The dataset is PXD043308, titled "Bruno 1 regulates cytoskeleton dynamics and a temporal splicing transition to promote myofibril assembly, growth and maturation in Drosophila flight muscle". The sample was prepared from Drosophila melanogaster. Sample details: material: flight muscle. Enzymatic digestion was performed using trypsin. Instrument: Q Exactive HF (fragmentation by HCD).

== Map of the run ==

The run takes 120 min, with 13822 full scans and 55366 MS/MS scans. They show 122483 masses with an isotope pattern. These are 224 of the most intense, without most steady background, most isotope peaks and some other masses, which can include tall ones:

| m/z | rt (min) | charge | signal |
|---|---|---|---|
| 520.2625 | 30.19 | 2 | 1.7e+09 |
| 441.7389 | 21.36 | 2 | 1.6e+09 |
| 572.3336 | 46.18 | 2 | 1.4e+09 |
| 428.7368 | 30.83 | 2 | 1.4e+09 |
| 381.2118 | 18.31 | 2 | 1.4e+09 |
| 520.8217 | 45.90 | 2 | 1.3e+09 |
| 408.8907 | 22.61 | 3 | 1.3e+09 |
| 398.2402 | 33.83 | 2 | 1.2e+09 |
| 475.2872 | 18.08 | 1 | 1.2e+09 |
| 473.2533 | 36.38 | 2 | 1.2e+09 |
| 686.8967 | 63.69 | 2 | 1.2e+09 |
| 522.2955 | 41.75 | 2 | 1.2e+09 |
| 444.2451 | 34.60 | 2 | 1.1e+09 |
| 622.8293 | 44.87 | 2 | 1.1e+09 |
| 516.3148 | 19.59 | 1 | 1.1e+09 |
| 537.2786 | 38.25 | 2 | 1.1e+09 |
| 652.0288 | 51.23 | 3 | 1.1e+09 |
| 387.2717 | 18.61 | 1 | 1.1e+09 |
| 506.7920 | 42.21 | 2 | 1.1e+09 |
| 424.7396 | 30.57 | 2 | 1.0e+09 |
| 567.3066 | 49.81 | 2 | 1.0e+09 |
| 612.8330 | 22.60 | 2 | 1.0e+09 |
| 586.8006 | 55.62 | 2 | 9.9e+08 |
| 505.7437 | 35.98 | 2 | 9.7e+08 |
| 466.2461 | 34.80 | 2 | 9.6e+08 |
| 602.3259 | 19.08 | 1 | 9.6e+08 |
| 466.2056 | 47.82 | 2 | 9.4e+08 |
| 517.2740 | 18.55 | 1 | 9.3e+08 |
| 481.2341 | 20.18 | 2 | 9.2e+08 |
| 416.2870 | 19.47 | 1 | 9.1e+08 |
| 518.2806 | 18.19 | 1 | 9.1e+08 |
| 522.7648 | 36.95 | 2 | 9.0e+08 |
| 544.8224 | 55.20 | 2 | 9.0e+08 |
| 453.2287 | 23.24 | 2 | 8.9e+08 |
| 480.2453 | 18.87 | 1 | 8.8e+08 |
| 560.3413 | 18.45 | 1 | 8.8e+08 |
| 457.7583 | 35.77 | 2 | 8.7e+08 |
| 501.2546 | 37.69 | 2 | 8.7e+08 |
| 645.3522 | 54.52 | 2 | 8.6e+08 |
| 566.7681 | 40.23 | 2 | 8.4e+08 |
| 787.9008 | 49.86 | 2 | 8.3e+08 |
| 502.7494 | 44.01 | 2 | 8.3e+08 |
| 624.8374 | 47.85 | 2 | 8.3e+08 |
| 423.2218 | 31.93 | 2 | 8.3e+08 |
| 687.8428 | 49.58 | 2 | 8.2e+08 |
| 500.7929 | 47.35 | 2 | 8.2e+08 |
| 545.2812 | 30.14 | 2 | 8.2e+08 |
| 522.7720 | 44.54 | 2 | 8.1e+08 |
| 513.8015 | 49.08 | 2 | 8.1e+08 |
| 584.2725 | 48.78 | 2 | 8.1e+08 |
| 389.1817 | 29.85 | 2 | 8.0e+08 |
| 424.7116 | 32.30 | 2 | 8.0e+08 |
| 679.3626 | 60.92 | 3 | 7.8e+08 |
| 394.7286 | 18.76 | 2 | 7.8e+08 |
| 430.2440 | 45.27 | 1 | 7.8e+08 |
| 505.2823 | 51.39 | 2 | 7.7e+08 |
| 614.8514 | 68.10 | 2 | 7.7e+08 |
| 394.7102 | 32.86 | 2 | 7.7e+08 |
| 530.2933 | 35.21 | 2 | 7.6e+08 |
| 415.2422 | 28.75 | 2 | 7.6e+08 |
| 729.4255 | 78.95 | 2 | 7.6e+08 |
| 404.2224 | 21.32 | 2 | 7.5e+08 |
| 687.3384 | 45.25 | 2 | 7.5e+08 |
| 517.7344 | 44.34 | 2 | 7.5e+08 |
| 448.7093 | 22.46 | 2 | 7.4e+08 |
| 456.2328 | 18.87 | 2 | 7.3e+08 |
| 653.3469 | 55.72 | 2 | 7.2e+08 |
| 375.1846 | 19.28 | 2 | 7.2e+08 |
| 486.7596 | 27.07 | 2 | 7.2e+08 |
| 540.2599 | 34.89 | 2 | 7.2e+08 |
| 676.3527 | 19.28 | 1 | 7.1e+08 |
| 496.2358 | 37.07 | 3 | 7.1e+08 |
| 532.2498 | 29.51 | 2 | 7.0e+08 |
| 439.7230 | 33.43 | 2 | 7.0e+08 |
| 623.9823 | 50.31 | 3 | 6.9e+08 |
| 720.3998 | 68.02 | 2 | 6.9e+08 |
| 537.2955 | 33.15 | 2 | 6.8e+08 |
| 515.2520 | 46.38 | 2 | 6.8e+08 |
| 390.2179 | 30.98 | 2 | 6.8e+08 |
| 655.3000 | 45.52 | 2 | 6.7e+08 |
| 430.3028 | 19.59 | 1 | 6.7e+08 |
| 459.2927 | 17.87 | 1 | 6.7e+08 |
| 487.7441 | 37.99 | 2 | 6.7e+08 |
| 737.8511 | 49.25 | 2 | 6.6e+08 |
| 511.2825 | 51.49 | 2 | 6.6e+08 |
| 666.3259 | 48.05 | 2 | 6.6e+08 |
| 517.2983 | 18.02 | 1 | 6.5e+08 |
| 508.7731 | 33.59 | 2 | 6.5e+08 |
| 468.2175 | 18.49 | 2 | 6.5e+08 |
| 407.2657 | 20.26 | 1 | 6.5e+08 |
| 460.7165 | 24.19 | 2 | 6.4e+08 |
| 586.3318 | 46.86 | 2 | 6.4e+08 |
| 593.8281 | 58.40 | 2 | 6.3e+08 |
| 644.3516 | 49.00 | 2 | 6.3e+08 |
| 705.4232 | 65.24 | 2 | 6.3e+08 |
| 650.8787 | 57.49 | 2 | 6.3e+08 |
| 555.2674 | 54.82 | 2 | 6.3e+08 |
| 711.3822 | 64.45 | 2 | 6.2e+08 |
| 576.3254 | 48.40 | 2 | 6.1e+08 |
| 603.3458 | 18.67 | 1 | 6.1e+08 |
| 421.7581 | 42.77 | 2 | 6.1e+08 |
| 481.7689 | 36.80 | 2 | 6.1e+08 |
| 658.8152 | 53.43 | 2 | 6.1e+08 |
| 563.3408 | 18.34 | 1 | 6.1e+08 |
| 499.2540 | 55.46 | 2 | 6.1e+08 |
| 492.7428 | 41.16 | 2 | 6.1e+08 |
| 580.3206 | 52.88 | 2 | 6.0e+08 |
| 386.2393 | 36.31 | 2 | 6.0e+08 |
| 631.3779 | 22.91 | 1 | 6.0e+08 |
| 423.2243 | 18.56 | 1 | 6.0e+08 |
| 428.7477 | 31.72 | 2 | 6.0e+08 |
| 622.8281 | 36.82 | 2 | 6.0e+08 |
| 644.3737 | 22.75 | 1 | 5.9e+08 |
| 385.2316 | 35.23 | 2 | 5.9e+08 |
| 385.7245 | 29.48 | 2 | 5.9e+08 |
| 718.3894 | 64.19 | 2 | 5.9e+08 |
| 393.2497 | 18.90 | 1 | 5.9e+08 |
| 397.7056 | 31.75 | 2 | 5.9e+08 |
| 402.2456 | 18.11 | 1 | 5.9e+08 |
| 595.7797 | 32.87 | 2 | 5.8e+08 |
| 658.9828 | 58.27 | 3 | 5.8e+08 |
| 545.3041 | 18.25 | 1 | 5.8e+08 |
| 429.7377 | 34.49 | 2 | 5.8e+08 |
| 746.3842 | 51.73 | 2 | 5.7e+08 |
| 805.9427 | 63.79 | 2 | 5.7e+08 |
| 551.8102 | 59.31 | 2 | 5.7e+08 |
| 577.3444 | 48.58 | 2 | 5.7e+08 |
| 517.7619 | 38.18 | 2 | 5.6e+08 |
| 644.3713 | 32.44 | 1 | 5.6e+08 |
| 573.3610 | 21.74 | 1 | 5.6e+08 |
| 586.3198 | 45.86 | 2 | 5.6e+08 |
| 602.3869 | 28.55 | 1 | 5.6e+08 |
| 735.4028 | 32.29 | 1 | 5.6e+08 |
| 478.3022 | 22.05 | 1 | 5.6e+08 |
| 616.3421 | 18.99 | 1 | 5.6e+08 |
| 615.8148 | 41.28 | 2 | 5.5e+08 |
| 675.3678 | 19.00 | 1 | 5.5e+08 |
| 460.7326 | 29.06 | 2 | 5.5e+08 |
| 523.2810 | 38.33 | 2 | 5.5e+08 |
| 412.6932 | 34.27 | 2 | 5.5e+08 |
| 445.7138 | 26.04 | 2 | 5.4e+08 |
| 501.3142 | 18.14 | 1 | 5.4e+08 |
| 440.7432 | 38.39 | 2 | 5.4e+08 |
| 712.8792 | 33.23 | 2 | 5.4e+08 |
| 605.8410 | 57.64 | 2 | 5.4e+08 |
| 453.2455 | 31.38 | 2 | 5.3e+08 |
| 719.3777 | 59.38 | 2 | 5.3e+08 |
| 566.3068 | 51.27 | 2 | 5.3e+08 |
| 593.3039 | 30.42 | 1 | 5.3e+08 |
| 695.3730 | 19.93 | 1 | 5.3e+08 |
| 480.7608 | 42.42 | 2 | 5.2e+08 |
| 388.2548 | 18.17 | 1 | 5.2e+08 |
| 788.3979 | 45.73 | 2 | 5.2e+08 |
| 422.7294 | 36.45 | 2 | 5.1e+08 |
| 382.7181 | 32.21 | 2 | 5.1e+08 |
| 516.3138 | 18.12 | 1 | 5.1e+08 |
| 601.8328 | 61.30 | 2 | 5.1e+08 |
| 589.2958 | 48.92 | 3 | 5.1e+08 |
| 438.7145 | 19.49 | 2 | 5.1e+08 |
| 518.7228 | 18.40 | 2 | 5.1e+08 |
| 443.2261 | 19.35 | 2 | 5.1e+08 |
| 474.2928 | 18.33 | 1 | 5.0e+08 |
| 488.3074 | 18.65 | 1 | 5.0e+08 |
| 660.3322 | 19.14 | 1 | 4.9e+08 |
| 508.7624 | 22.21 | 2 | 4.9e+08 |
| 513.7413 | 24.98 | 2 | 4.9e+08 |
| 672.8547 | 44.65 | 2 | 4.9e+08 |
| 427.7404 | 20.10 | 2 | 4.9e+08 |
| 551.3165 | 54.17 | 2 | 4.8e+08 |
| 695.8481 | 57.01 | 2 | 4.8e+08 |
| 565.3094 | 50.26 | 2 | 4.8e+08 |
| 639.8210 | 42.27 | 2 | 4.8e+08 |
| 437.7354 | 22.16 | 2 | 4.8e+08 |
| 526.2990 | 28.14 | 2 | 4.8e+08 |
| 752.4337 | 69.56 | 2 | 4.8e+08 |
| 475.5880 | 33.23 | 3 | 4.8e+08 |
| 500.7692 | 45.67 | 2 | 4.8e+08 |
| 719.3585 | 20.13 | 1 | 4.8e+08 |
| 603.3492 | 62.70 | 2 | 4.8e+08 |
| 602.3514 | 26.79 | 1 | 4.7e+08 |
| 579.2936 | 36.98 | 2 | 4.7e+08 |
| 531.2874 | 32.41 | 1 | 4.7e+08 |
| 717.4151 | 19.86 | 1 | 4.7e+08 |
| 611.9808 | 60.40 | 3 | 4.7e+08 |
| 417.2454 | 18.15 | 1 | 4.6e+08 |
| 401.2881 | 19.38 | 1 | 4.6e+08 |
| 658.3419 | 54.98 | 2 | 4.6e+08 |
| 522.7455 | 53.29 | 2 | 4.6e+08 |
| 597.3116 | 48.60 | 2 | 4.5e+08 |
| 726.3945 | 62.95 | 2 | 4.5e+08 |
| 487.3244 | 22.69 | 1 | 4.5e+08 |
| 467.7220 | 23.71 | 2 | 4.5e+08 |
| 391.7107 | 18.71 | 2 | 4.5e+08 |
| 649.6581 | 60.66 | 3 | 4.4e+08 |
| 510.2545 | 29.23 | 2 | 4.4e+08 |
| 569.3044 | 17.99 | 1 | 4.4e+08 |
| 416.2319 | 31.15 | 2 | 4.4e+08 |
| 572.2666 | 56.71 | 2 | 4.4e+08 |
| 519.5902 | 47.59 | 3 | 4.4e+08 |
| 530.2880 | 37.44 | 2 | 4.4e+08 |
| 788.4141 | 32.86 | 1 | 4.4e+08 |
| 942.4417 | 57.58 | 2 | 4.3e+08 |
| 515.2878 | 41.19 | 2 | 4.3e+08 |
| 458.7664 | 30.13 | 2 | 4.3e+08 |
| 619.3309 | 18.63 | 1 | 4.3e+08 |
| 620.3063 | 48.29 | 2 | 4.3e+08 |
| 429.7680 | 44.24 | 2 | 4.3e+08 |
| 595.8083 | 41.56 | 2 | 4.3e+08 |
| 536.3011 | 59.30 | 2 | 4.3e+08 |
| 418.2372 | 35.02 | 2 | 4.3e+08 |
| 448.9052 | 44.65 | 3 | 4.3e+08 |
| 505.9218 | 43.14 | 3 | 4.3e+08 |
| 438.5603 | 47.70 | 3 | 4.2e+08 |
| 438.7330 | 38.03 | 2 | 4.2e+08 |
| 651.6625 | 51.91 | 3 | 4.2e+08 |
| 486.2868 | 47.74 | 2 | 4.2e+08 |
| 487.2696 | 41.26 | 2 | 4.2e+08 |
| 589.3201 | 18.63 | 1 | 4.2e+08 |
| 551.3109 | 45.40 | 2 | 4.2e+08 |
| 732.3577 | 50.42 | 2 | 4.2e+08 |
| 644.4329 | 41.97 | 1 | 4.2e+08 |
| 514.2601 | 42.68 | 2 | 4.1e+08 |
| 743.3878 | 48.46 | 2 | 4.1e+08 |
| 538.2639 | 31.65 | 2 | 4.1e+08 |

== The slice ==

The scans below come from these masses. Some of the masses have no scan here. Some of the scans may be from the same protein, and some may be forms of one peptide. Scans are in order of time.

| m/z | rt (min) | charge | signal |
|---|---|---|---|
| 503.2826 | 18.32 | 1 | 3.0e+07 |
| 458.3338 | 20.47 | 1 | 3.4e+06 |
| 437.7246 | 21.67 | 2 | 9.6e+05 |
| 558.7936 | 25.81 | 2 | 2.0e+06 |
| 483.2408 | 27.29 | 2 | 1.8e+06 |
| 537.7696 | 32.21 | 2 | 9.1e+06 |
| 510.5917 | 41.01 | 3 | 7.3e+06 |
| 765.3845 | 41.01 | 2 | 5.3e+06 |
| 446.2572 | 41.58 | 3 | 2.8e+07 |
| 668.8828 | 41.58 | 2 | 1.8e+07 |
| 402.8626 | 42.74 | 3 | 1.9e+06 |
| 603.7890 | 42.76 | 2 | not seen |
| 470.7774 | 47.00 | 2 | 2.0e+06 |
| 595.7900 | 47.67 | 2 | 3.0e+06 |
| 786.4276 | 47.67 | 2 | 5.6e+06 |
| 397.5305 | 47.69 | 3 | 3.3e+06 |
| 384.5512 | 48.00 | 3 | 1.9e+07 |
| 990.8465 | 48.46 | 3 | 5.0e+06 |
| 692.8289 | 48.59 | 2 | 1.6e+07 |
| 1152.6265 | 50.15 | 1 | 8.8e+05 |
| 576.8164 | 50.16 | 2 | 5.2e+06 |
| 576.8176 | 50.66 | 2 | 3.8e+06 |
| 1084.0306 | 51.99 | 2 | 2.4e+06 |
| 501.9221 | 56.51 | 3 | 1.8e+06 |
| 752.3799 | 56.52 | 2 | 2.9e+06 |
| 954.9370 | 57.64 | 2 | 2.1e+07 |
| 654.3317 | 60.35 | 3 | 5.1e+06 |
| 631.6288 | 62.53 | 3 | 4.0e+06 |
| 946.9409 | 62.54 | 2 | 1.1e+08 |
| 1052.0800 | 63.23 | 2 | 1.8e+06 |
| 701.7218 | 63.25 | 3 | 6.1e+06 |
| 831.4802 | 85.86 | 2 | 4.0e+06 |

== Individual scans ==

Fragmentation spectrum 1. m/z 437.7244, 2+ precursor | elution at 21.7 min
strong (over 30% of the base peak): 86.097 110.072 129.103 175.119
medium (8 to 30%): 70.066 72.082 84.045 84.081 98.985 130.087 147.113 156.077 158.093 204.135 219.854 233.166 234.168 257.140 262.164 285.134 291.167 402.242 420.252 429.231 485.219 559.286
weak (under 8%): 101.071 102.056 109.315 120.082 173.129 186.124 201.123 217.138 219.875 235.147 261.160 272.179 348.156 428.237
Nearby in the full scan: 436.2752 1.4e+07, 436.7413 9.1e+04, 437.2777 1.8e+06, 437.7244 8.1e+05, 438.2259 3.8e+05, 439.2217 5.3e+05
Peak assignments: y1 = 147.113; y2 = 204.135; y3 = 291.167; b2 = 285.134; b4 = 485.219; y1-H2O = 129.103; y1-NH3 = 130.087; y2-H2O = 186.124; a2 = 257.140; internal-FEA = 348.156; imm. V = 72.082; imm. E-H2O = 84.045; imm. K-NH3 = 84.081; imm. E = 102.056; imm. H = 110.072; imm. F = 120.082
Sequences that fit:
* HFEAVSGK (almost certain)
From: LD38433p (Dmel\CG5112, Q9VBQ5)

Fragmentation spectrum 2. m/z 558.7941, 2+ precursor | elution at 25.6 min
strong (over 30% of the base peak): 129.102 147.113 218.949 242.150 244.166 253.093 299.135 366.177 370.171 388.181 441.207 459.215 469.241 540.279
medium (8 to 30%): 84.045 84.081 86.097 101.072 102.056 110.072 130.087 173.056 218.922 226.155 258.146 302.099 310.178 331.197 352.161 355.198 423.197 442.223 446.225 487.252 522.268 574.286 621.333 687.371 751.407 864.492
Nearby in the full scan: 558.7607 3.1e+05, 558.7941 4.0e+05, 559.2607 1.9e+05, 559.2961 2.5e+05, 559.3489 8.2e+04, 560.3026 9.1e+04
Peak assignments: y1 = 147.113; y2 = 244.166; y6 = 751.407; y7 = 864.492; b2 = 253.093; b3 = 366.177; y1-H2O = 129.102; y1-NH3 = 130.087; y2-H2O = 226.155; y3-H2O = 355.198; imm. E-H2O = 84.045; imm. K-NH3 = 84.081; imm. L/I = 86.097; imm. Q = 101.072; imm. E = 102.056; imm. H = 110.072
Sequences that fit:
* DHLLQHEPK (almost certain)
From: GH08048p (Dmel\CG1774, Q9V9W4)

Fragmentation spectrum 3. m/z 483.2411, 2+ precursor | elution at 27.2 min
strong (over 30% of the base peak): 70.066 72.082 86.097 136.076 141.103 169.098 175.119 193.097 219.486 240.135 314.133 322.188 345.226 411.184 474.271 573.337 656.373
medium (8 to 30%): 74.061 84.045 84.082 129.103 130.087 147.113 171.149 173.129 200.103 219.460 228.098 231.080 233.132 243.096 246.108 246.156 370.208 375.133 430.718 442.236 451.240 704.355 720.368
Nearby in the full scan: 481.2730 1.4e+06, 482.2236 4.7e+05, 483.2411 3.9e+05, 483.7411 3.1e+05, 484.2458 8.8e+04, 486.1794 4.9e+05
Peak assignments: y1 = 175.119; y2 = 246.156; y3 = 345.226; y4 = 474.271; y5 = 573.337; y6 = 720.368; b3 = 246.108; y6-CH4SO = 656.373; y8-H2O 2+ = 430.718; b3-H2O = 228.098; b4-H2O = 375.133; parent-CH4SO 2+ = 451.240; imm. V = 72.082; imm. T = 74.061; imm. E-H2O = 84.045
Sequences that fit:
* SGTM[Oxidation]VEVAR (almost certain)
From: GH08048p (Dmel\CG1774, Q9V9W4)

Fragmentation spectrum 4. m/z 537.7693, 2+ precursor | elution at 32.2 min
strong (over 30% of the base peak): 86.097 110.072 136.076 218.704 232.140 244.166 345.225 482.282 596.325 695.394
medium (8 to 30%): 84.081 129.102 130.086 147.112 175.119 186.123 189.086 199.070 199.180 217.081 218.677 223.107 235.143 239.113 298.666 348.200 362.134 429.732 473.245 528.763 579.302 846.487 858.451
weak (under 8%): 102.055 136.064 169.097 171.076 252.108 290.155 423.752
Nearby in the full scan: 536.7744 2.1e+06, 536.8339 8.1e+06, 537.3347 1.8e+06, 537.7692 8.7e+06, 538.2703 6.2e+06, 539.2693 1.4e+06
Peak assignments: y1 = 175.119; y2 = 232.140; y3 = 345.225; y4 = 482.282; y5 = 596.325; y5 2+ = 298.666; y6 = 695.394; y6 2+ = 348.200; y7 = 858.451; y7 2+ = 429.732; y8 2+ = 473.245; b2 = 217.081; y5-NH3 = 579.302; y5-NH3 2+ = 290.155; b2-H2O = 199.070; b3-H2O = 362.134; a1 = 102.055; a2 = 189.086; parent-H2O 2+ = 528.763; internal-NH = 252.108; imm. L/I = 86.097; imm. H = 110.072; imm. Y = 136.076
Sequences that fit:
* ESYVNHLGR (almost certain)
From: GH08048p (Dmel\CG1774, Q9V9W4)

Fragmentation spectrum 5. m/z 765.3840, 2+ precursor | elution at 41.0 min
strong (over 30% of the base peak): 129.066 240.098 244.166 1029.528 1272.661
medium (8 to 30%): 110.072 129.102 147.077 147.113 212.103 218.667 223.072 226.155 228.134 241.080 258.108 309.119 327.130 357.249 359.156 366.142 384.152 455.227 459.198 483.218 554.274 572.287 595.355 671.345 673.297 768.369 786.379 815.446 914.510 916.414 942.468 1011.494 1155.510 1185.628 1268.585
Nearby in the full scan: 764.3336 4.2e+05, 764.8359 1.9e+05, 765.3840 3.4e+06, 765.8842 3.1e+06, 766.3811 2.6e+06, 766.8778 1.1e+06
Peak assignments: y1 = 147.113; y2 = 244.166; y3 = 357.249; y5 = 595.355; y7 = 815.446; y8 = 914.510; y9 = 1029.528; y11 = 1185.628; y12 = 1272.661; b2 = 258.108; y1-H2O = 129.102; y2-H2O = 226.155; b2-H2O = 240.098; b2-NH3 = 241.080; b3-H2O = 327.130; b4-H2O = 384.152; b5-H2O = 483.218; b11-H2O = 1155.510; b12-H2O = 1268.585; internal-SGVD = 359.156; internal-GYHT = 459.198; imm. H = 110.072
Sequences that fit:
* EQSGVDVGYHTIPK (almost certain)
From: GH08048p (Dmel\CG1774, Q9V9W4)

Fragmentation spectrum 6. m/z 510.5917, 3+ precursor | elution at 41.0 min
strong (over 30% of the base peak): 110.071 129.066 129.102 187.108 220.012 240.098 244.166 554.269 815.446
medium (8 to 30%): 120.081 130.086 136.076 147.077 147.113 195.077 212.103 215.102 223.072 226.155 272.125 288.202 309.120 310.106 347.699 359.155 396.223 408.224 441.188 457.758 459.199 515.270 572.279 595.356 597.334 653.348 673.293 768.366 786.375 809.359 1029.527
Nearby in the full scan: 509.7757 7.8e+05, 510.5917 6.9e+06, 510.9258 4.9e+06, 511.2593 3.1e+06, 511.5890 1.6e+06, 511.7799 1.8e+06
Same neutral mass as scan 5, at another charge and at about the same time. Recurring here: that scan's y1, y2, y5, y7 and y9.
Peak assignments: y1 = 147.113; y2 = 244.166; y5 = 595.356; y7 = 815.446; y7 2+ = 408.224; y8 2+ = 457.758; y9 = 1029.527; y9 2+ = 515.270; y1-H2O = 129.102; y1-NH3 = 130.086; y2-H2O = 226.155; b2-H2O = 240.098; internal-GVD = 272.125; internal-SGVD = 359.155; internal-GYHT = 459.199; imm. H = 110.071; imm. Y = 136.076
Sequences that fit:
* EQSGVDVGYHTIPK (highly likely)
From: GH08048p (Dmel\CG1774, Q9V9W4)

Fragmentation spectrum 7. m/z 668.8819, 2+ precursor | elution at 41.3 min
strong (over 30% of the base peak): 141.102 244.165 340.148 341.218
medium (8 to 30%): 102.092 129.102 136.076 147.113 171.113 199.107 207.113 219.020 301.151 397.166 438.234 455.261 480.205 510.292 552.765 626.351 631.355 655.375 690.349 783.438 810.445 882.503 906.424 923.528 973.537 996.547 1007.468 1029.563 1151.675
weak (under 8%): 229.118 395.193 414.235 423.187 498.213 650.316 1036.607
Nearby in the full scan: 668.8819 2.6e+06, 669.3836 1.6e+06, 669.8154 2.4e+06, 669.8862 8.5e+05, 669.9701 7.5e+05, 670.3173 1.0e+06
Peak assignments: y1 = 147.113; y2 = 244.165; y3 = 341.218; y4 = 455.261; y7 = 810.445; y8 = 923.528; y9 = 1036.607; b2 = 301.151; b3 = 414.235; b5 = 655.375; b6 = 783.438; b7 = 882.503; b8 = 996.547; y1-H2O = 129.102; y4-NH3 = 438.234; b4-NH3 = 510.292; internal-DL = 229.118
Sequences that fit:
* K[Carbamidomethyl]DLLQQVNPPK (about even)
* KD[Carbamidomethyl]LLQQVNPPK (less likely)
* [Carbamidomethyl]-KDLLQQVNPPK (less likely)
From: Isoform BABDB of Myosin heavy chain, muscle (Mhc, P05661-3) (or a close relative), if the peptide is right

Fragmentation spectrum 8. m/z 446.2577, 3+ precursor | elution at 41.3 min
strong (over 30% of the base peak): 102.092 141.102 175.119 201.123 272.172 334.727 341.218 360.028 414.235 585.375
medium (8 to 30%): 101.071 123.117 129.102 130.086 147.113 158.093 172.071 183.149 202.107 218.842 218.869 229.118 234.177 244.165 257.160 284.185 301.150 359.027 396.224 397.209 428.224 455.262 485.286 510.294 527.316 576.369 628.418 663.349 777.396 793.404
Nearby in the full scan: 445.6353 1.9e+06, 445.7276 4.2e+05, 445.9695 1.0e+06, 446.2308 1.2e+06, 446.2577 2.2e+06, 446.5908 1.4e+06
Peak assignments: y1 = 147.113; y2 = 244.165; y3 = 341.218; y4 = 455.262; b2 = 301.150; b3 = 414.235; b4 = 527.316; y1-H2O = 129.102; y1-NH3 = 130.086; b3-H2O = 396.224; b3-NH3 = 397.209; b4-NH3 = 510.294; imm. Q = 101.071
Sequences that fit:
* K[Carbamidomethyl]DLLQQVNPPK (about even)
* [Carbamidomethyl]-KDLLQQVNPPK (less likely)
From: Isoform BABDB of Myosin heavy chain, muscle (Mhc, P05661-3) (or a close relative), if the peptide is right

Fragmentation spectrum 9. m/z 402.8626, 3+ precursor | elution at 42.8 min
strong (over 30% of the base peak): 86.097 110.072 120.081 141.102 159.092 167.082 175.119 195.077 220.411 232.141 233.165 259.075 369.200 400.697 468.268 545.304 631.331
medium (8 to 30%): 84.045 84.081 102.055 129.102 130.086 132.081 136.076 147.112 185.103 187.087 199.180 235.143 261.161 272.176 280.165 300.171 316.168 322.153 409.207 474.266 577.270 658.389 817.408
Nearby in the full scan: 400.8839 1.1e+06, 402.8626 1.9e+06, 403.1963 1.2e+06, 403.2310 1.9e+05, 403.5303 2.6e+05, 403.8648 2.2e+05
Peak assignments: y1 = 175.119; y2 = 232.141; y3 = 369.200; y3 2+ = 185.103; y4 = 468.268; y5 = 631.331; y5 2+ = 316.168; y6 = 817.408; y6 2+ = 409.207; y6-NH3 2+ = 400.697; b2-H2O = 259.075; a1 = 102.055; internal-LW-CO = 272.176; internal-LW = 300.171; imm. E-H2O = 84.045; imm. L/I = 86.097; imm. H = 110.072; imm. Y = 136.076; imm. W = 159.092
Sequences that fit:
* EM[Oxidation]LWYVHGR (almost certain)
From: GH08048p (Dmel\CG1774, Q9V9W4)

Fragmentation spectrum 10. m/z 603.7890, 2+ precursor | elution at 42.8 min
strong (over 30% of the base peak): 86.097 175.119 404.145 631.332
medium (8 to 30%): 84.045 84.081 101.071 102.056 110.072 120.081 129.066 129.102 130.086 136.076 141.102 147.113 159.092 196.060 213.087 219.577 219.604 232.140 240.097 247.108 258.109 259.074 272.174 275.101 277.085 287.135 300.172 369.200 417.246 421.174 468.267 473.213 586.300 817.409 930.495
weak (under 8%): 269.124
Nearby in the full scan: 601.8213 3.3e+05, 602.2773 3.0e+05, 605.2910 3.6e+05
Same neutral mass as scan 9, in a different charge state and at about the same time. The peaks in common include that scan's y1, y2, y3, y4, y5 and y6.
Peak assignments: y1 = 175.119; y2 = 232.140; y3 = 369.200; y4 = 468.267; y5 = 631.332; y6 = 817.409; y7 = 930.495; b2 = 277.085; b2-CH4SO = 213.087; b2-H2O = 259.074; a1 = 102.056; internal-LW-CO = 272.174; internal-LW = 300.172; imm. E-H2O = 84.045; imm. L/I = 86.097; imm. H = 110.072; imm. Y = 136.076; imm. W = 159.092
Sequences that fit:
* EM[Oxidation]LWYVHGR (almost certain)
From: GH08048p (Dmel\CG1774, Q9V9W4)

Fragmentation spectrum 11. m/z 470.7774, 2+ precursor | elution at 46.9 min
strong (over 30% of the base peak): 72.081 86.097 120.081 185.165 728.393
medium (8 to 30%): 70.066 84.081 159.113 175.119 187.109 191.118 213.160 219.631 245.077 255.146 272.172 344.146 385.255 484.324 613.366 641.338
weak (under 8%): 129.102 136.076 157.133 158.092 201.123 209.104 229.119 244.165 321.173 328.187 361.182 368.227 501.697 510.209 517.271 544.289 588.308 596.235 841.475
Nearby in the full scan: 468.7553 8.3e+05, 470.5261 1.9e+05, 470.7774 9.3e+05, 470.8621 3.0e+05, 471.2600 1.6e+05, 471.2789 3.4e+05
Peak assignments: y1 = 175.119; y2 = 272.172; y3 = 385.255; y4 = 484.324; y5 = 613.366; y6 = 728.393; y7 = 841.475; b2 = 213.160; b3 = 328.187; y1-NH3 = 158.092; y2-NH3 = 255.146; y3-NH3 = 368.227; a2 = 185.165; internal-LD-CO = 201.123; internal-LD = 229.119; internal-DE = 245.077; internal-DEV = 344.146; imm. P = 70.066; imm. V = 72.081; imm. L/I = 86.097
Sequences that fit:
* VLDEVLPR (almost certain)
From: GH08048p (Dmel\CG1774, Q9V9W4)

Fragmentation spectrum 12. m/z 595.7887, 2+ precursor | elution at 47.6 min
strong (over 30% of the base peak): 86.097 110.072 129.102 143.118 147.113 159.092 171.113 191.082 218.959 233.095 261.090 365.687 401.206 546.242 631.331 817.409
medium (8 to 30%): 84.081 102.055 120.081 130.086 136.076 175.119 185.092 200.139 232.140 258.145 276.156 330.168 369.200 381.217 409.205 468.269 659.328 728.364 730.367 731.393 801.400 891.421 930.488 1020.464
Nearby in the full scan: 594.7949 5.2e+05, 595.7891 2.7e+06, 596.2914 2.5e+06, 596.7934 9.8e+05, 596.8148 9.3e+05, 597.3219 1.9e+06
Against scan 10, the neutral mass is about 16.00 Da lighter. The peaks in common include scan 10's y1, y2, y3, y4, y5, y6 and y7. Shifted by that mass: scan 10's b2 to 261.090.
Peak assignments: y1 = 175.119; y2 = 232.140; y3 = 369.200; y4 = 468.269; y5 = 631.331; y6 = 817.409; y6 2+ = 409.205; y7 = 930.488; b2 = 261.090; a1 = 102.055; a2 = 233.095; imm. L/I = 86.097; imm. H = 110.072; imm. Y = 136.076; imm. W = 159.092
Sequences that fit:
* EMLWYVHGR (highly likely)
From: GH08048p (Dmel\CG1774, Q9V9W4)

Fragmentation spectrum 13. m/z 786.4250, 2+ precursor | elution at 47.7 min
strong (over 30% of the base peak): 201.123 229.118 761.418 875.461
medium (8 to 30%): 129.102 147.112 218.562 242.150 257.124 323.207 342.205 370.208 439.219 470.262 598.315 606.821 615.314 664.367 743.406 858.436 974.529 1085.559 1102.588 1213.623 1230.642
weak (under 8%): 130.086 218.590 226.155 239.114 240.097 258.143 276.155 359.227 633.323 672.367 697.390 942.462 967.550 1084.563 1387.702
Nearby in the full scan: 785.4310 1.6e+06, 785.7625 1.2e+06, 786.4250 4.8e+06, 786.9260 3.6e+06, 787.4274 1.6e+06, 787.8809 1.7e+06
Peak assignments: y1 = 147.112; y2 = 276.155; y3 = 439.219; y5 = 664.367; y6 = 761.418; y7 = 875.461; y8 = 974.529; y9 = 1102.588; y10 = 1230.642; y11 2+ = 672.367; b2 = 229.118; b3 = 342.205; b4 = 470.262; b5 = 598.315; b6 = 697.390; y1-H2O = 129.102; y1-NH3 = 130.086; y2-H2O = 258.143; y6-H2O = 743.406; y7-NH3 = 858.436; y9-NH3 = 1085.559; y10-NH3 = 1213.623; y10-H2O 2+ = 606.821; a2 = 201.123; internal-PK = 226.155; internal-LQ = 242.150; internal-QQ = 257.124; internal-PPK = 323.207; internal-LQQ = 370.208; internal-PPKYE = 615.314
Sequences that fit:
* DLLQQVNPPKYEK (almost certain)
From: Isoform BABDB of Myosin heavy chain, muscle (Mhc, P05661-3) (or a close relative)

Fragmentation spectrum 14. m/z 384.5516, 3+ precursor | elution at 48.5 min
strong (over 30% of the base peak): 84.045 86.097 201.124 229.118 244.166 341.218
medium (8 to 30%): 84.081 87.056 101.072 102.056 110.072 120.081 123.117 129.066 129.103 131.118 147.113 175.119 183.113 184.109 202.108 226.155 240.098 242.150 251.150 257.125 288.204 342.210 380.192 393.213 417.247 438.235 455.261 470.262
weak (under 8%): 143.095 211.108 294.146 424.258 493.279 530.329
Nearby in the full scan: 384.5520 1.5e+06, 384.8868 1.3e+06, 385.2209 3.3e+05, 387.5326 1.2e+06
Compared with scan 13, the neutral mass is about 420.20 Da lighter. Recurring here: that scan's b2, b4 and y1. Shifted by that mass: that scan's y5 to 244.166 (y2 here), y6 to 341.218 (y3 here), y7 to 455.261 (y4 here).
Peak assignments: y1 = 147.113; y2 = 244.166; y3 = 341.218; y4 = 455.261; b2 = 229.118; b4 = 470.262; y1-H2O = 129.103; y2-H2O = 226.155; y4-NH3 = 438.235; b2-H2O = 211.108; a2 = 201.124; internal-LQ = 242.150; internal-QQ = 257.125; imm. Q-NH3 = 84.045; imm. K-NH3 = 84.081; imm. L/I = 86.097; imm. N = 87.056; imm. Q = 101.072
Sequences that fit:
* DLLQQVNPPK (almost certain)
From: Isoform BABDB of Myosin heavy chain, muscle (Mhc, P05661-3) (or a close relative)
Likely co-fragmented peptide: LHELELELR, charge 3, m/z 384.55; its peaks: y1 = 175.119; b2 = 251.150; y2 = 288.204; b3 = 380.192; y3 = 417.247; b4 = 493.279; y4 = 530.329

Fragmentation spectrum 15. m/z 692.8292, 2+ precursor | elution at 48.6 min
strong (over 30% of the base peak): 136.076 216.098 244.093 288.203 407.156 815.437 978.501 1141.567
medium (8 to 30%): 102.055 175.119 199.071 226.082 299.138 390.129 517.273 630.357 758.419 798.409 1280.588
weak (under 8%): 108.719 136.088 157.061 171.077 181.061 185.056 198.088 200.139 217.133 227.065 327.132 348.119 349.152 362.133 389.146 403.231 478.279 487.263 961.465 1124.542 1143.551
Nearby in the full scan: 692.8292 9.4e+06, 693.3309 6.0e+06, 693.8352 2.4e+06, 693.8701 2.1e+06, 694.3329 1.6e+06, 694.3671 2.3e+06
Peak assignments: y1 = 175.119; y2 = 288.203; y3 = 403.231; y4 = 517.273; y5 = 630.357; y6 = 758.419; y7 = 815.437; y8 = 978.501; y9 = 1141.567; b2 = 244.093; b3 = 407.156; y7-NH3 = 798.409; y8-NH3 = 961.465; y9-NH3 = 1124.542; b2-H2O = 226.082; b2-NH3 = 227.065; b3-H2O = 389.146; b3-NH3 = 390.129; a2 = 216.098; internal-YY-CO = 299.138; internal-YY = 327.132; internal-YGQ = 349.152; imm. E = 102.055; imm. Y = 136.076
Sequences that fit:
* NEYYGQLNDLR (almost certain)
From: Isoform BABDB of Myosin heavy chain, muscle (Mhc, P05661-3) (or a close relative)

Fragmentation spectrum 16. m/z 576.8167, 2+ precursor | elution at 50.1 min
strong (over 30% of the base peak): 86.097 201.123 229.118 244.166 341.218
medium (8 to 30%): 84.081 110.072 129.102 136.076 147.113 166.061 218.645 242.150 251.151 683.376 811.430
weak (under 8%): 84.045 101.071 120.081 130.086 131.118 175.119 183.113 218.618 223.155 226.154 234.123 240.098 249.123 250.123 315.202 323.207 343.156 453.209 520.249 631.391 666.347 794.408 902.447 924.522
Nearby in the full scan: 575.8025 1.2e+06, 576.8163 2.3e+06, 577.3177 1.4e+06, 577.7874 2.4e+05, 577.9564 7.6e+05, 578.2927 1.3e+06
Relative to scan 14, the neutral mass is about 0.99 Da heavier. The peaks in common include scan 14's b2, y1, y2 and y3.
Peak assignments: y1 = 147.113; y2 = 244.166; y3 = 341.218; y6 = 683.376; y7 = 811.430; y8 = 924.522; b2 = 229.118; y1-H2O = 129.102; y1-NH3 = 130.086; y2-H2O = 226.154; y3-H2O = 323.207; y6-NH3 = 666.347; b7-H2O = 794.408; a2 = 201.123; internal-LQ = 242.150; imm. Q-NH3 = 84.045; imm. K-NH3 = 84.081; imm. L/I = 86.097; imm. Q = 101.071
Sequences that fit:
* DLLQQVN[Deamidated]PPK (highly likely)
* DLLQQ[Deamidated]VNPPK (less likely)
From: Isoform BABDB of Myosin heavy chain, muscle (Mhc, P05661-3) (or a close relative)

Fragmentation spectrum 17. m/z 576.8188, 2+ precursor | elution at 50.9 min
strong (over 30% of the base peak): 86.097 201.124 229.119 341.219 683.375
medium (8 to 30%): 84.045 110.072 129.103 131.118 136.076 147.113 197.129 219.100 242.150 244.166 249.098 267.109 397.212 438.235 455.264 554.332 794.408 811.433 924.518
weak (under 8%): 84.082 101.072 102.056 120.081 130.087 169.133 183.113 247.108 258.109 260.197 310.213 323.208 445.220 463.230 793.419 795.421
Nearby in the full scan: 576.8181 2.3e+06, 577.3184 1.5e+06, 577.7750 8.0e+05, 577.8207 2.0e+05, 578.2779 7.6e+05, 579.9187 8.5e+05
Same precursor as scan 16. A modification may sit on another residue here, which would move the fragments between the two sites. Shared peaks include that scan's b2, y1, y2, y3, y6, y7 and y8.
Peak assignments: y1 = 147.113; y2 = 244.166; y3 = 341.219; y4 = 455.264; y5 = 554.332; y6 = 683.375; y7 = 811.433; y8 = 924.518; b2 = 229.119; y1-H2O = 129.103; y1-NH3 = 130.087; y3-H2O = 323.208; y4-NH3 = 438.235; b7-H2O = 794.408; a2 = 201.124; internal-LQ = 242.150; internal-QQ[Deamidated] = 258.109; imm. Q-NH3 = 84.045; imm. K-NH3 = 84.082; imm. L/I = 86.097; imm. Q = 101.072
Sequences that fit:
* DLLQQ[Deamidated]VNPPK (highly likely)
From: Isoform BABDB of Myosin heavy chain, muscle (Mhc, P05661-3) (or a close relative)

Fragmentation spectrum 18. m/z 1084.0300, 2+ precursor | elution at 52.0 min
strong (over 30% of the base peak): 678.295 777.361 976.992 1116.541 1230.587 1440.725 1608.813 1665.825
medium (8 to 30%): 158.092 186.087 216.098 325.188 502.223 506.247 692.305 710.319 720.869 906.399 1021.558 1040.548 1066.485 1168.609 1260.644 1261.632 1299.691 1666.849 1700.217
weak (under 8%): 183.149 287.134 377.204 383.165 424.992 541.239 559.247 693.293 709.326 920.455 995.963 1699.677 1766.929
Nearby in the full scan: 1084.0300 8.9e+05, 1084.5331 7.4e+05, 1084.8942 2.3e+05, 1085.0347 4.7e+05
Peak assignments: y3 = 377.204; y4 = 506.247; y6 = 678.295; y7 = 777.361; y8 = 906.399; y10 = 1116.541; y11 = 1230.587; y13 = 1440.725; y13 2+ = 720.869; y15 = 1608.813; y16 = 1665.825; b2 = 186.087; b3 = 287.134; b5 = 502.223; b6 = 559.247; b4-H2O = 383.165; b6-H2O = 541.239; b8-H2O = 709.326; b8-NH3 = 710.319; b10-NH3 = 920.455; a2 = 158.092; internal-TN = 216.098; internal-PIN = 325.188
Sequences that fit:
* NATNTGPAPINPIEVGDETEK (almost certain)
From: GH08048p (Dmel\CG1774, Q9V9W4)

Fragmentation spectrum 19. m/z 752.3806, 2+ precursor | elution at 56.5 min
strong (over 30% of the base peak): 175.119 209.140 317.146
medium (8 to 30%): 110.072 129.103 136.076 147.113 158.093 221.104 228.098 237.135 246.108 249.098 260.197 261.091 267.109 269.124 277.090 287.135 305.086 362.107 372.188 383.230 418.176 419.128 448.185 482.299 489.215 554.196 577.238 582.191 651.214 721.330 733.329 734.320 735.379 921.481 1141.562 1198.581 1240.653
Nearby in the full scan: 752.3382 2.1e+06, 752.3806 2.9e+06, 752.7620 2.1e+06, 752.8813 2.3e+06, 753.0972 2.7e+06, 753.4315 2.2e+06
Peak assignments: y1 = 147.113; y2 = 260.197; b2 = 267.109; y1-H2O = 129.103; b2-H2O = 249.098; b5-H2O = 577.238; imm. H = 110.072; imm. Y = 136.076
Sequences that fit:
* EHEQALMYEILK (highly likely)
From: GH08048p (Dmel\CG1774, Q9V9W4)

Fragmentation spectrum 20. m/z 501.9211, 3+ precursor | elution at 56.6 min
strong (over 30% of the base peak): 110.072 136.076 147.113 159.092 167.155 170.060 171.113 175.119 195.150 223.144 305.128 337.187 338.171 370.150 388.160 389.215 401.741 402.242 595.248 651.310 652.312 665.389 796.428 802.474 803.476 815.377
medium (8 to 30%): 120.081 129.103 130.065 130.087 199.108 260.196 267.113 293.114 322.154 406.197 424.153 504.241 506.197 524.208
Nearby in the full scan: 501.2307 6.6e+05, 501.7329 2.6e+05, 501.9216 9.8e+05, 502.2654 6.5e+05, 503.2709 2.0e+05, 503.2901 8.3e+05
Same neutral mass as scan 19, in a different charge state and at about the same time. Recurring here: that scan's b2, y1 and y2.
Peak assignments: y1 = 147.113; y2 = 260.196; y5 = 665.389; y6 = 796.428; b2 = 267.113; b4 = 524.208; b5 = 595.248; y1-H2O = 129.103; y1-NH3 = 130.087; b4-H2O = 506.197; internal-YEI = 406.197; internal-MYE = 424.153; imm. H = 110.072; imm. Y = 136.076
Sequences that fit:
* EHEQALMYEILK (almost certain)
From: GH08048p (Dmel\CG1774, Q9V9W4)

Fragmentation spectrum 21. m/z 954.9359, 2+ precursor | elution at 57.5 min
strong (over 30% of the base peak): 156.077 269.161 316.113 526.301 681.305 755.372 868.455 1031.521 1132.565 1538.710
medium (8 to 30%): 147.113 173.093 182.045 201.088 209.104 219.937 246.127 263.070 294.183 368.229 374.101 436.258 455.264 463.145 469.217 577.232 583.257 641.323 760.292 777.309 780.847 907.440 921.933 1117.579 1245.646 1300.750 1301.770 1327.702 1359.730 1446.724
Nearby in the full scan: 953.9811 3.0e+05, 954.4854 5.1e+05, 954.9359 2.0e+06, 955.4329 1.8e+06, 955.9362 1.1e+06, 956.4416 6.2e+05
Peak assignments: y1 = 156.077; y2 = 269.161; y3 = 368.229; y4 = 455.264; y5 = 526.301; y6 = 641.323; y7 = 755.372; y8 = 868.455; y9 = 1031.521; y10 = 1132.565; y11 = 1245.646; y13 = 1446.724; b2 = 201.088; b3 = 316.113; b4 = 463.145; b7 = 777.309; b7-NH3 = 760.292; a2 = 173.093; internal-DM[Oxidation] = 263.070
Sequences that fit:
* AEDM[Oxidation]SNLTYLNDASVLH (almost certain)
From: Isoform BABDB of Myosin heavy chain, muscle (Mhc, P05661-3) (or a close relative)

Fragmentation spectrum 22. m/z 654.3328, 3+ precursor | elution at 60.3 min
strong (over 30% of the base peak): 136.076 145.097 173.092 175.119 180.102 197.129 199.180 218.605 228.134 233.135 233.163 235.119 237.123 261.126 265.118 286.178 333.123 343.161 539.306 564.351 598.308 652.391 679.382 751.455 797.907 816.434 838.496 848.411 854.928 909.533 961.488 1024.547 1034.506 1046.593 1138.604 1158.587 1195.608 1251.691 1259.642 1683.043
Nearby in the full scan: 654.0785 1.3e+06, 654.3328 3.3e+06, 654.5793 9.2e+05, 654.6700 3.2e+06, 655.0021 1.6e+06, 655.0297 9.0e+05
Peak assignments: y1 = 175.119; y4 = 539.306; y5 = 652.391; y6 = 751.455; y7 = 838.496; y8 = 909.533; y9 = 1024.547; y10 = 1138.604; y11 = 1251.691; b3 = 333.123; internal-LND = 343.161; imm. Y = 136.076
Sequences that fit:
* MSNLTYLNDASVLHNLR (almost certain)
From: Isoform BABDB of Myosin heavy chain, muscle (Mhc, P05661-3) (or a close relative)

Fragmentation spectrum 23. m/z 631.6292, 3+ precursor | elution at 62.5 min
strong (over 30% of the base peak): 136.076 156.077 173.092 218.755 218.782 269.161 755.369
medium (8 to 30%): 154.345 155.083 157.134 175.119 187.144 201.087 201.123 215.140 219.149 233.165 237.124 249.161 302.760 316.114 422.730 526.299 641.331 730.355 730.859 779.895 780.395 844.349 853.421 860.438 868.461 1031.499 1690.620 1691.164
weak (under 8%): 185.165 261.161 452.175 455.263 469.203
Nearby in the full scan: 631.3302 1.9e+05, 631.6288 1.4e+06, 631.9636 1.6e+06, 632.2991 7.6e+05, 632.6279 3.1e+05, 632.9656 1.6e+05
Compared with scan 21, this peptide measures about 15.99 Da lighter. The peaks in common include that scan's b3, y1, y2, y4, y5, y6, y7 and y8.
Peak assignments: y1 = 156.077; y2 = 269.161; y4 = 455.263; y5 = 526.299; y6 = 641.331; y7 = 755.369; y8 = 868.461; b2 = 201.087; b3 = 316.114; b8-H2O = 844.349; a2 = 173.092; internal-LT-CO = 187.144; internal-LT = 215.140; imm. Y = 136.076
Sequences that fit:
* AEDMSNLTYLNDASVLH (almost certain)
From: Isoform BABDB of Myosin heavy chain, muscle (Mhc, P05661-3) (or a close relative)

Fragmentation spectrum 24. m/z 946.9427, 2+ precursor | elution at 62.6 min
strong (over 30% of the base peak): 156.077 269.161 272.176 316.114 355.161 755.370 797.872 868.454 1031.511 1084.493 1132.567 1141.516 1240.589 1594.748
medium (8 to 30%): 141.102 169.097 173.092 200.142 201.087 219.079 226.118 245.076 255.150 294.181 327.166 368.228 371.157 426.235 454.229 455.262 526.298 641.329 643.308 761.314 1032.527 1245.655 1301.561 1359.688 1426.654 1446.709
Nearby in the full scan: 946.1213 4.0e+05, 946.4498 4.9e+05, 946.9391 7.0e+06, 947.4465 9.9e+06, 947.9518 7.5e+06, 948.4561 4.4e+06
The same neutral mass as scan 23, in a different charge state and at about the same time. The peaks in common include that scan's b3, y1, y2, y4, y5, y6, y7 and y8.
Peak assignments: y1 = 156.077; y2 = 269.161; y3 = 368.228; y4 = 455.262; y5 = 526.298; y6 = 641.329; y7 = 755.370; y8 = 868.454; y9 = 1031.511; y10 = 1132.567; y11 = 1245.655; y12 = 1359.688; y13 = 1446.709; b2 = 201.087; b3 = 316.114; b7 = 761.314; a2 = 173.092; internal-MS = 219.079; internal-ED = 245.076
Sequences that fit:
* AEDMSNLTYLNDASVLH (almost certain)
From: Isoform BABDB of Myosin heavy chain, muscle (Mhc, P05661-3) (or a close relative)

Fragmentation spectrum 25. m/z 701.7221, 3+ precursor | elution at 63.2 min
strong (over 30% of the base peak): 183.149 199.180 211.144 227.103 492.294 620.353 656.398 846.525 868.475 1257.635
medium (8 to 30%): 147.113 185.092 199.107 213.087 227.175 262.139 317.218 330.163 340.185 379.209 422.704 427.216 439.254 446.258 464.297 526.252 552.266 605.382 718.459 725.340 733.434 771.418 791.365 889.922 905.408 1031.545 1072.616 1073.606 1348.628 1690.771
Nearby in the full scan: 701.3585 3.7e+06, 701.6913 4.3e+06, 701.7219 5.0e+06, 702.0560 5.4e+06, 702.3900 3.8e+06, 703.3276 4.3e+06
Peak assignments: y1 = 147.113; y3 = 317.218; y4 = 446.258; y6 = 656.398; y7 = 771.418; y8 = 868.475; y9 = 1031.545; y11 = 1257.635; b2 = 227.175; b6 = 605.382; b7 = 718.459; b8 = 846.525; b10 = 1072.616; a2 = 199.180; internal-PD-CO = 185.092; internal-PE-CO = 199.107; internal-PD = 213.087; internal-PE = 227.103; internal-PIE = 340.185; internal-HLQ = 379.209; internal-PIEV = 439.254; internal-LHLQ = 492.294; internal-PDPIE = 552.266
Sequences that fit:
* LLGALHLQPEYPDPIEVAK (almost certain)
From: GH08048p (Dmel\CG1774, Q9V9W4)
Likely co-fragmented peptide: LPLTDLTGC[Carbamidomethyl]LINHQTYDK, charge 3, m/z 701.36; its peaks: b2 = 211.144; y2 = 262.139; y4 = 526.252; y6 = 791.365; y7 = 905.408; y11 = 1348.628

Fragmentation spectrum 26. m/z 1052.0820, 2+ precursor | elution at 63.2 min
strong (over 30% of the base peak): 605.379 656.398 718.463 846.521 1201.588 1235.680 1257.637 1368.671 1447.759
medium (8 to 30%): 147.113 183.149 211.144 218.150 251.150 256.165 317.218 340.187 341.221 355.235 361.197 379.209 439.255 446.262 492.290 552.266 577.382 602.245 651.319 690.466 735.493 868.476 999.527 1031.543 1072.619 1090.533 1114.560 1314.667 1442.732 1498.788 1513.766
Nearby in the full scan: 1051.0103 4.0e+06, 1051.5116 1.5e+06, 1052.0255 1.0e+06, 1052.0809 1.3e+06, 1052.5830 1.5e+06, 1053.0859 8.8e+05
The same neutral mass as scan 25, in a different charge state and at about the same time. Recurring here: that scan's b10, y1, y3, y4, y6, y8, y9 and y11.
Peak assignments: y1 = 147.113; y2 = 218.150; y3 = 317.218; y4 = 446.262; y6 = 656.398; y8 = 868.476; y9 = 1031.543; y11 = 1257.637; y13 = 1498.788; b4 = 355.235; b6 = 605.379; b7 = 718.463; b8 = 846.521; b10 = 1072.619; b11 = 1235.680; b13 = 1447.759; y12-NH3 = 1368.671; a6 = 577.382; a7 = 690.466; internal-PI-CO = 183.149; internal-PI = 211.144; internal-LH = 251.150; internal-PIE = 340.187; internal-HLQ = 379.209; internal-PIEV = 439.255; internal-LHLQ = 492.290; internal-PDPIE = 552.266; internal-PEYPD = 602.245
Sequences that fit:
* LLGALHLQPEYPDPIEVAK (almost certain)
From: GH08048p (Dmel\CG1774, Q9V9W4)
Likely co-fragmented peptide: FSVQQAQISDSGTYFVVAR, charge 2, m/z 1052.03; its peaks: y9 = 999.527; y10 = 1114.560; y11 = 1201.588; y12 = 1314.667; y13 = 1442.732; y14 = 1513.766

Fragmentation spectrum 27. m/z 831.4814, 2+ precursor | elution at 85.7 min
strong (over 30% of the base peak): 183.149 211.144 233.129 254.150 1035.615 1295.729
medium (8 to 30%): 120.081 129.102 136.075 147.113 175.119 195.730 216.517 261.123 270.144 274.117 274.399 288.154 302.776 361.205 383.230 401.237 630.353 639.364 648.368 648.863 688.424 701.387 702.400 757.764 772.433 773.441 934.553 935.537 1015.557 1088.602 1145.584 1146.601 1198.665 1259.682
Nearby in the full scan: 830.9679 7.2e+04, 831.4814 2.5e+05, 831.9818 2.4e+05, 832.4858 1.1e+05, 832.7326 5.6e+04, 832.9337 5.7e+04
Peak assignments: y1 = 147.113; y3 = 361.205; y6 = 688.424; y8 = 934.553; y9 = 1035.615; y10 = 1198.665; y11 = 1295.729; y11 2+ = 648.368; b3 = 254.150; y11-H2O 2+ = 639.364; a2 = 129.102; internal-PL-CO = 183.149; internal-PL = 211.144; internal-PY-CO = 233.129; internal-PY = 261.123; imm. F = 120.081; imm. Y = 136.075
Sequences that fit:
* GVPLPYTFVTLLVDK (almost certain)
From: GH08048p (Dmel\CG1774, Q9V9W4)

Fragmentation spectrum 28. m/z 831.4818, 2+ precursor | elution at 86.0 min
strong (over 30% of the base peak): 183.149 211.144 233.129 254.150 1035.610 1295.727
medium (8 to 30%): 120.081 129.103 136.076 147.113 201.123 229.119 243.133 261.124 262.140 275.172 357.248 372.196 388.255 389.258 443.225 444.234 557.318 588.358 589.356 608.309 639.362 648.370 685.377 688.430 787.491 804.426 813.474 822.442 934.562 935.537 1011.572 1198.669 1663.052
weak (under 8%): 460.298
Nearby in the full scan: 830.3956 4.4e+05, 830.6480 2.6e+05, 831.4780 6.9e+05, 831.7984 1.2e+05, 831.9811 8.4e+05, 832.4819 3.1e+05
The same precursor as scan 27 and at about the same time. The peaks in common include scan 27's b3, y1, y6, y8, y9, y10, y11 and y11 2+.
Peak assignments: y1 = 147.113; y2 = 262.140; y6 = 688.430; y7 = 787.491; y8 = 934.562; y9 = 1035.610; y10 = 1198.669; y11 = 1295.727; y11 2+ = 648.370; b3 = 254.150; y11-H2O 2+ = 639.362; a2 = 129.103; internal-PYTFV = 608.309; imm. F = 120.081; imm. Y = 136.076
Sequences that fit:
* GVPLPYTFVTLLVDK (almost certain)
From: GH08048p (Dmel\CG1774, Q9V9W4)

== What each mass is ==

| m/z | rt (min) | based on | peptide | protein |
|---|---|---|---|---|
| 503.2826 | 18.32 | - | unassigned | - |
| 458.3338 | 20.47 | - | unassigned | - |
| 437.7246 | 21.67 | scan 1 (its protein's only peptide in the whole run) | HFEAVSGK | LD38433p (Q9VBQ5) (rests on one peptide) |
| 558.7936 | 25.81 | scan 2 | DHLLQHEPK | GH08048p (Q9V9W4) |
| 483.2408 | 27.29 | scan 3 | SGTM[Oxidation]VEVAR | GH08048p (Q9V9W4) |
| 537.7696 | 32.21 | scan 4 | ESYVNHLGR | GH08048p (Q9V9W4) |
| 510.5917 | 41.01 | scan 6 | EQSGVDVGYHTIPK | GH08048p (Q9V9W4) |
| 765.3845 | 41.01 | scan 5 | EQSGVDVGYHTIPK | GH08048p (Q9V9W4) |
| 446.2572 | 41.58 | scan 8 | K[Carbamidomethyl]DLLQQVNPPK (only a guess) | Mhc (or a close relative), if the peptide is right |
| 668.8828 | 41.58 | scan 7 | K[Carbamidomethyl]DLLQQVNPPK (uncertain) | Mhc (or a close relative), if the peptide is right |
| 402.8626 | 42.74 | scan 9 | EM[Oxidation]LWYVHGR | GH08048p (Q9V9W4) |
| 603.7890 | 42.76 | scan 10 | EM[Oxidation]LWYVHGR | GH08048p (Q9V9W4) |
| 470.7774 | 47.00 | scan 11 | VLDEVLPR | GH08048p (Q9V9W4) |
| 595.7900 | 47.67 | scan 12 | EMLWYVHGR | GH08048p (Q9V9W4) |
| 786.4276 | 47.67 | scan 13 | DLLQQVNPPKYEK | Mhc (or a close relative) |
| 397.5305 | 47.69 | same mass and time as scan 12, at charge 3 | EMLWYVHGR | GH08048p (Q9V9W4) |
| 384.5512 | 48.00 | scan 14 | DLLQQVNPPK | Mhc (or a close relative) |
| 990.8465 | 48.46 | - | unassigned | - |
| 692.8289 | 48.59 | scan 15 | NEYYGQLNDLR | Mhc (or a close relative) |
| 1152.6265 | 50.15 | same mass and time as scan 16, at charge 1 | DLLQQVN[Deamidated]PPK (site uncertain) | Mhc (or a close relative) |
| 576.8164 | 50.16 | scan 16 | DLLQQVN[Deamidated]PPK (site uncertain) | Mhc (or a close relative) |
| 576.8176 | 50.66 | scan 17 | DLLQQ[Deamidated]VNPPK | Mhc (or a close relative) |
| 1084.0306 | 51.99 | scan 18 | NATNTGPAPINPIEVGDETEK | GH08048p (Q9V9W4) |
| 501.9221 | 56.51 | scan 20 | EHEQALMYEILK | GH08048p (Q9V9W4) |
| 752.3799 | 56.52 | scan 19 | EHEQALMYEILK | GH08048p (Q9V9W4) |
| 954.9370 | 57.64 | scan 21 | AEDM[Oxidation]SNLTYLNDASVLH | Mhc (or a close relative) |
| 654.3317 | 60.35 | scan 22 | MSNLTYLNDASVLHNLR | Mhc (or a close relative) |
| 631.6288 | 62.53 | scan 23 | AEDMSNLTYLNDASVLH | Mhc (or a close relative) |
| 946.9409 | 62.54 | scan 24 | AEDMSNLTYLNDASVLH | Mhc (or a close relative) |
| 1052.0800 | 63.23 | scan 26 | LLGALHLQPEYPDPIEVAK | GH08048p (Q9V9W4) |
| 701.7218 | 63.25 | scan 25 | LLGALHLQPEYPDPIEVAK | GH08048p (Q9V9W4) |
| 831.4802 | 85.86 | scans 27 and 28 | GVPLPYTFVTLLVDK | GH08048p (Q9V9W4) |

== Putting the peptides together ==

- Scans 2, 3, 4, 5, 6, 9, 10, 11, 12, 18, 19, 20, 25, 26, 27 and 28: 10 peptides of GH08048p (Dmel\CG1774, Q9V9W4). These scans cover residues 58-66, 70-83, 86-94, 122-130, 160-174, 231-251, 279-290, 424-431, 435-443 and 446-464 of its 472 residues.
- Scans 13, 14, 15, 16, 17, 21, 22, 23 and 24: 5 peptides of Isoform BABDB of Myosin heavy chain, muscle (Mhc, P05661-3). These scans cover residues 75-107 and 1221-1231 of its 1962 residues. Each could also come from a close relative. Scans 7 and 8 may belong here too.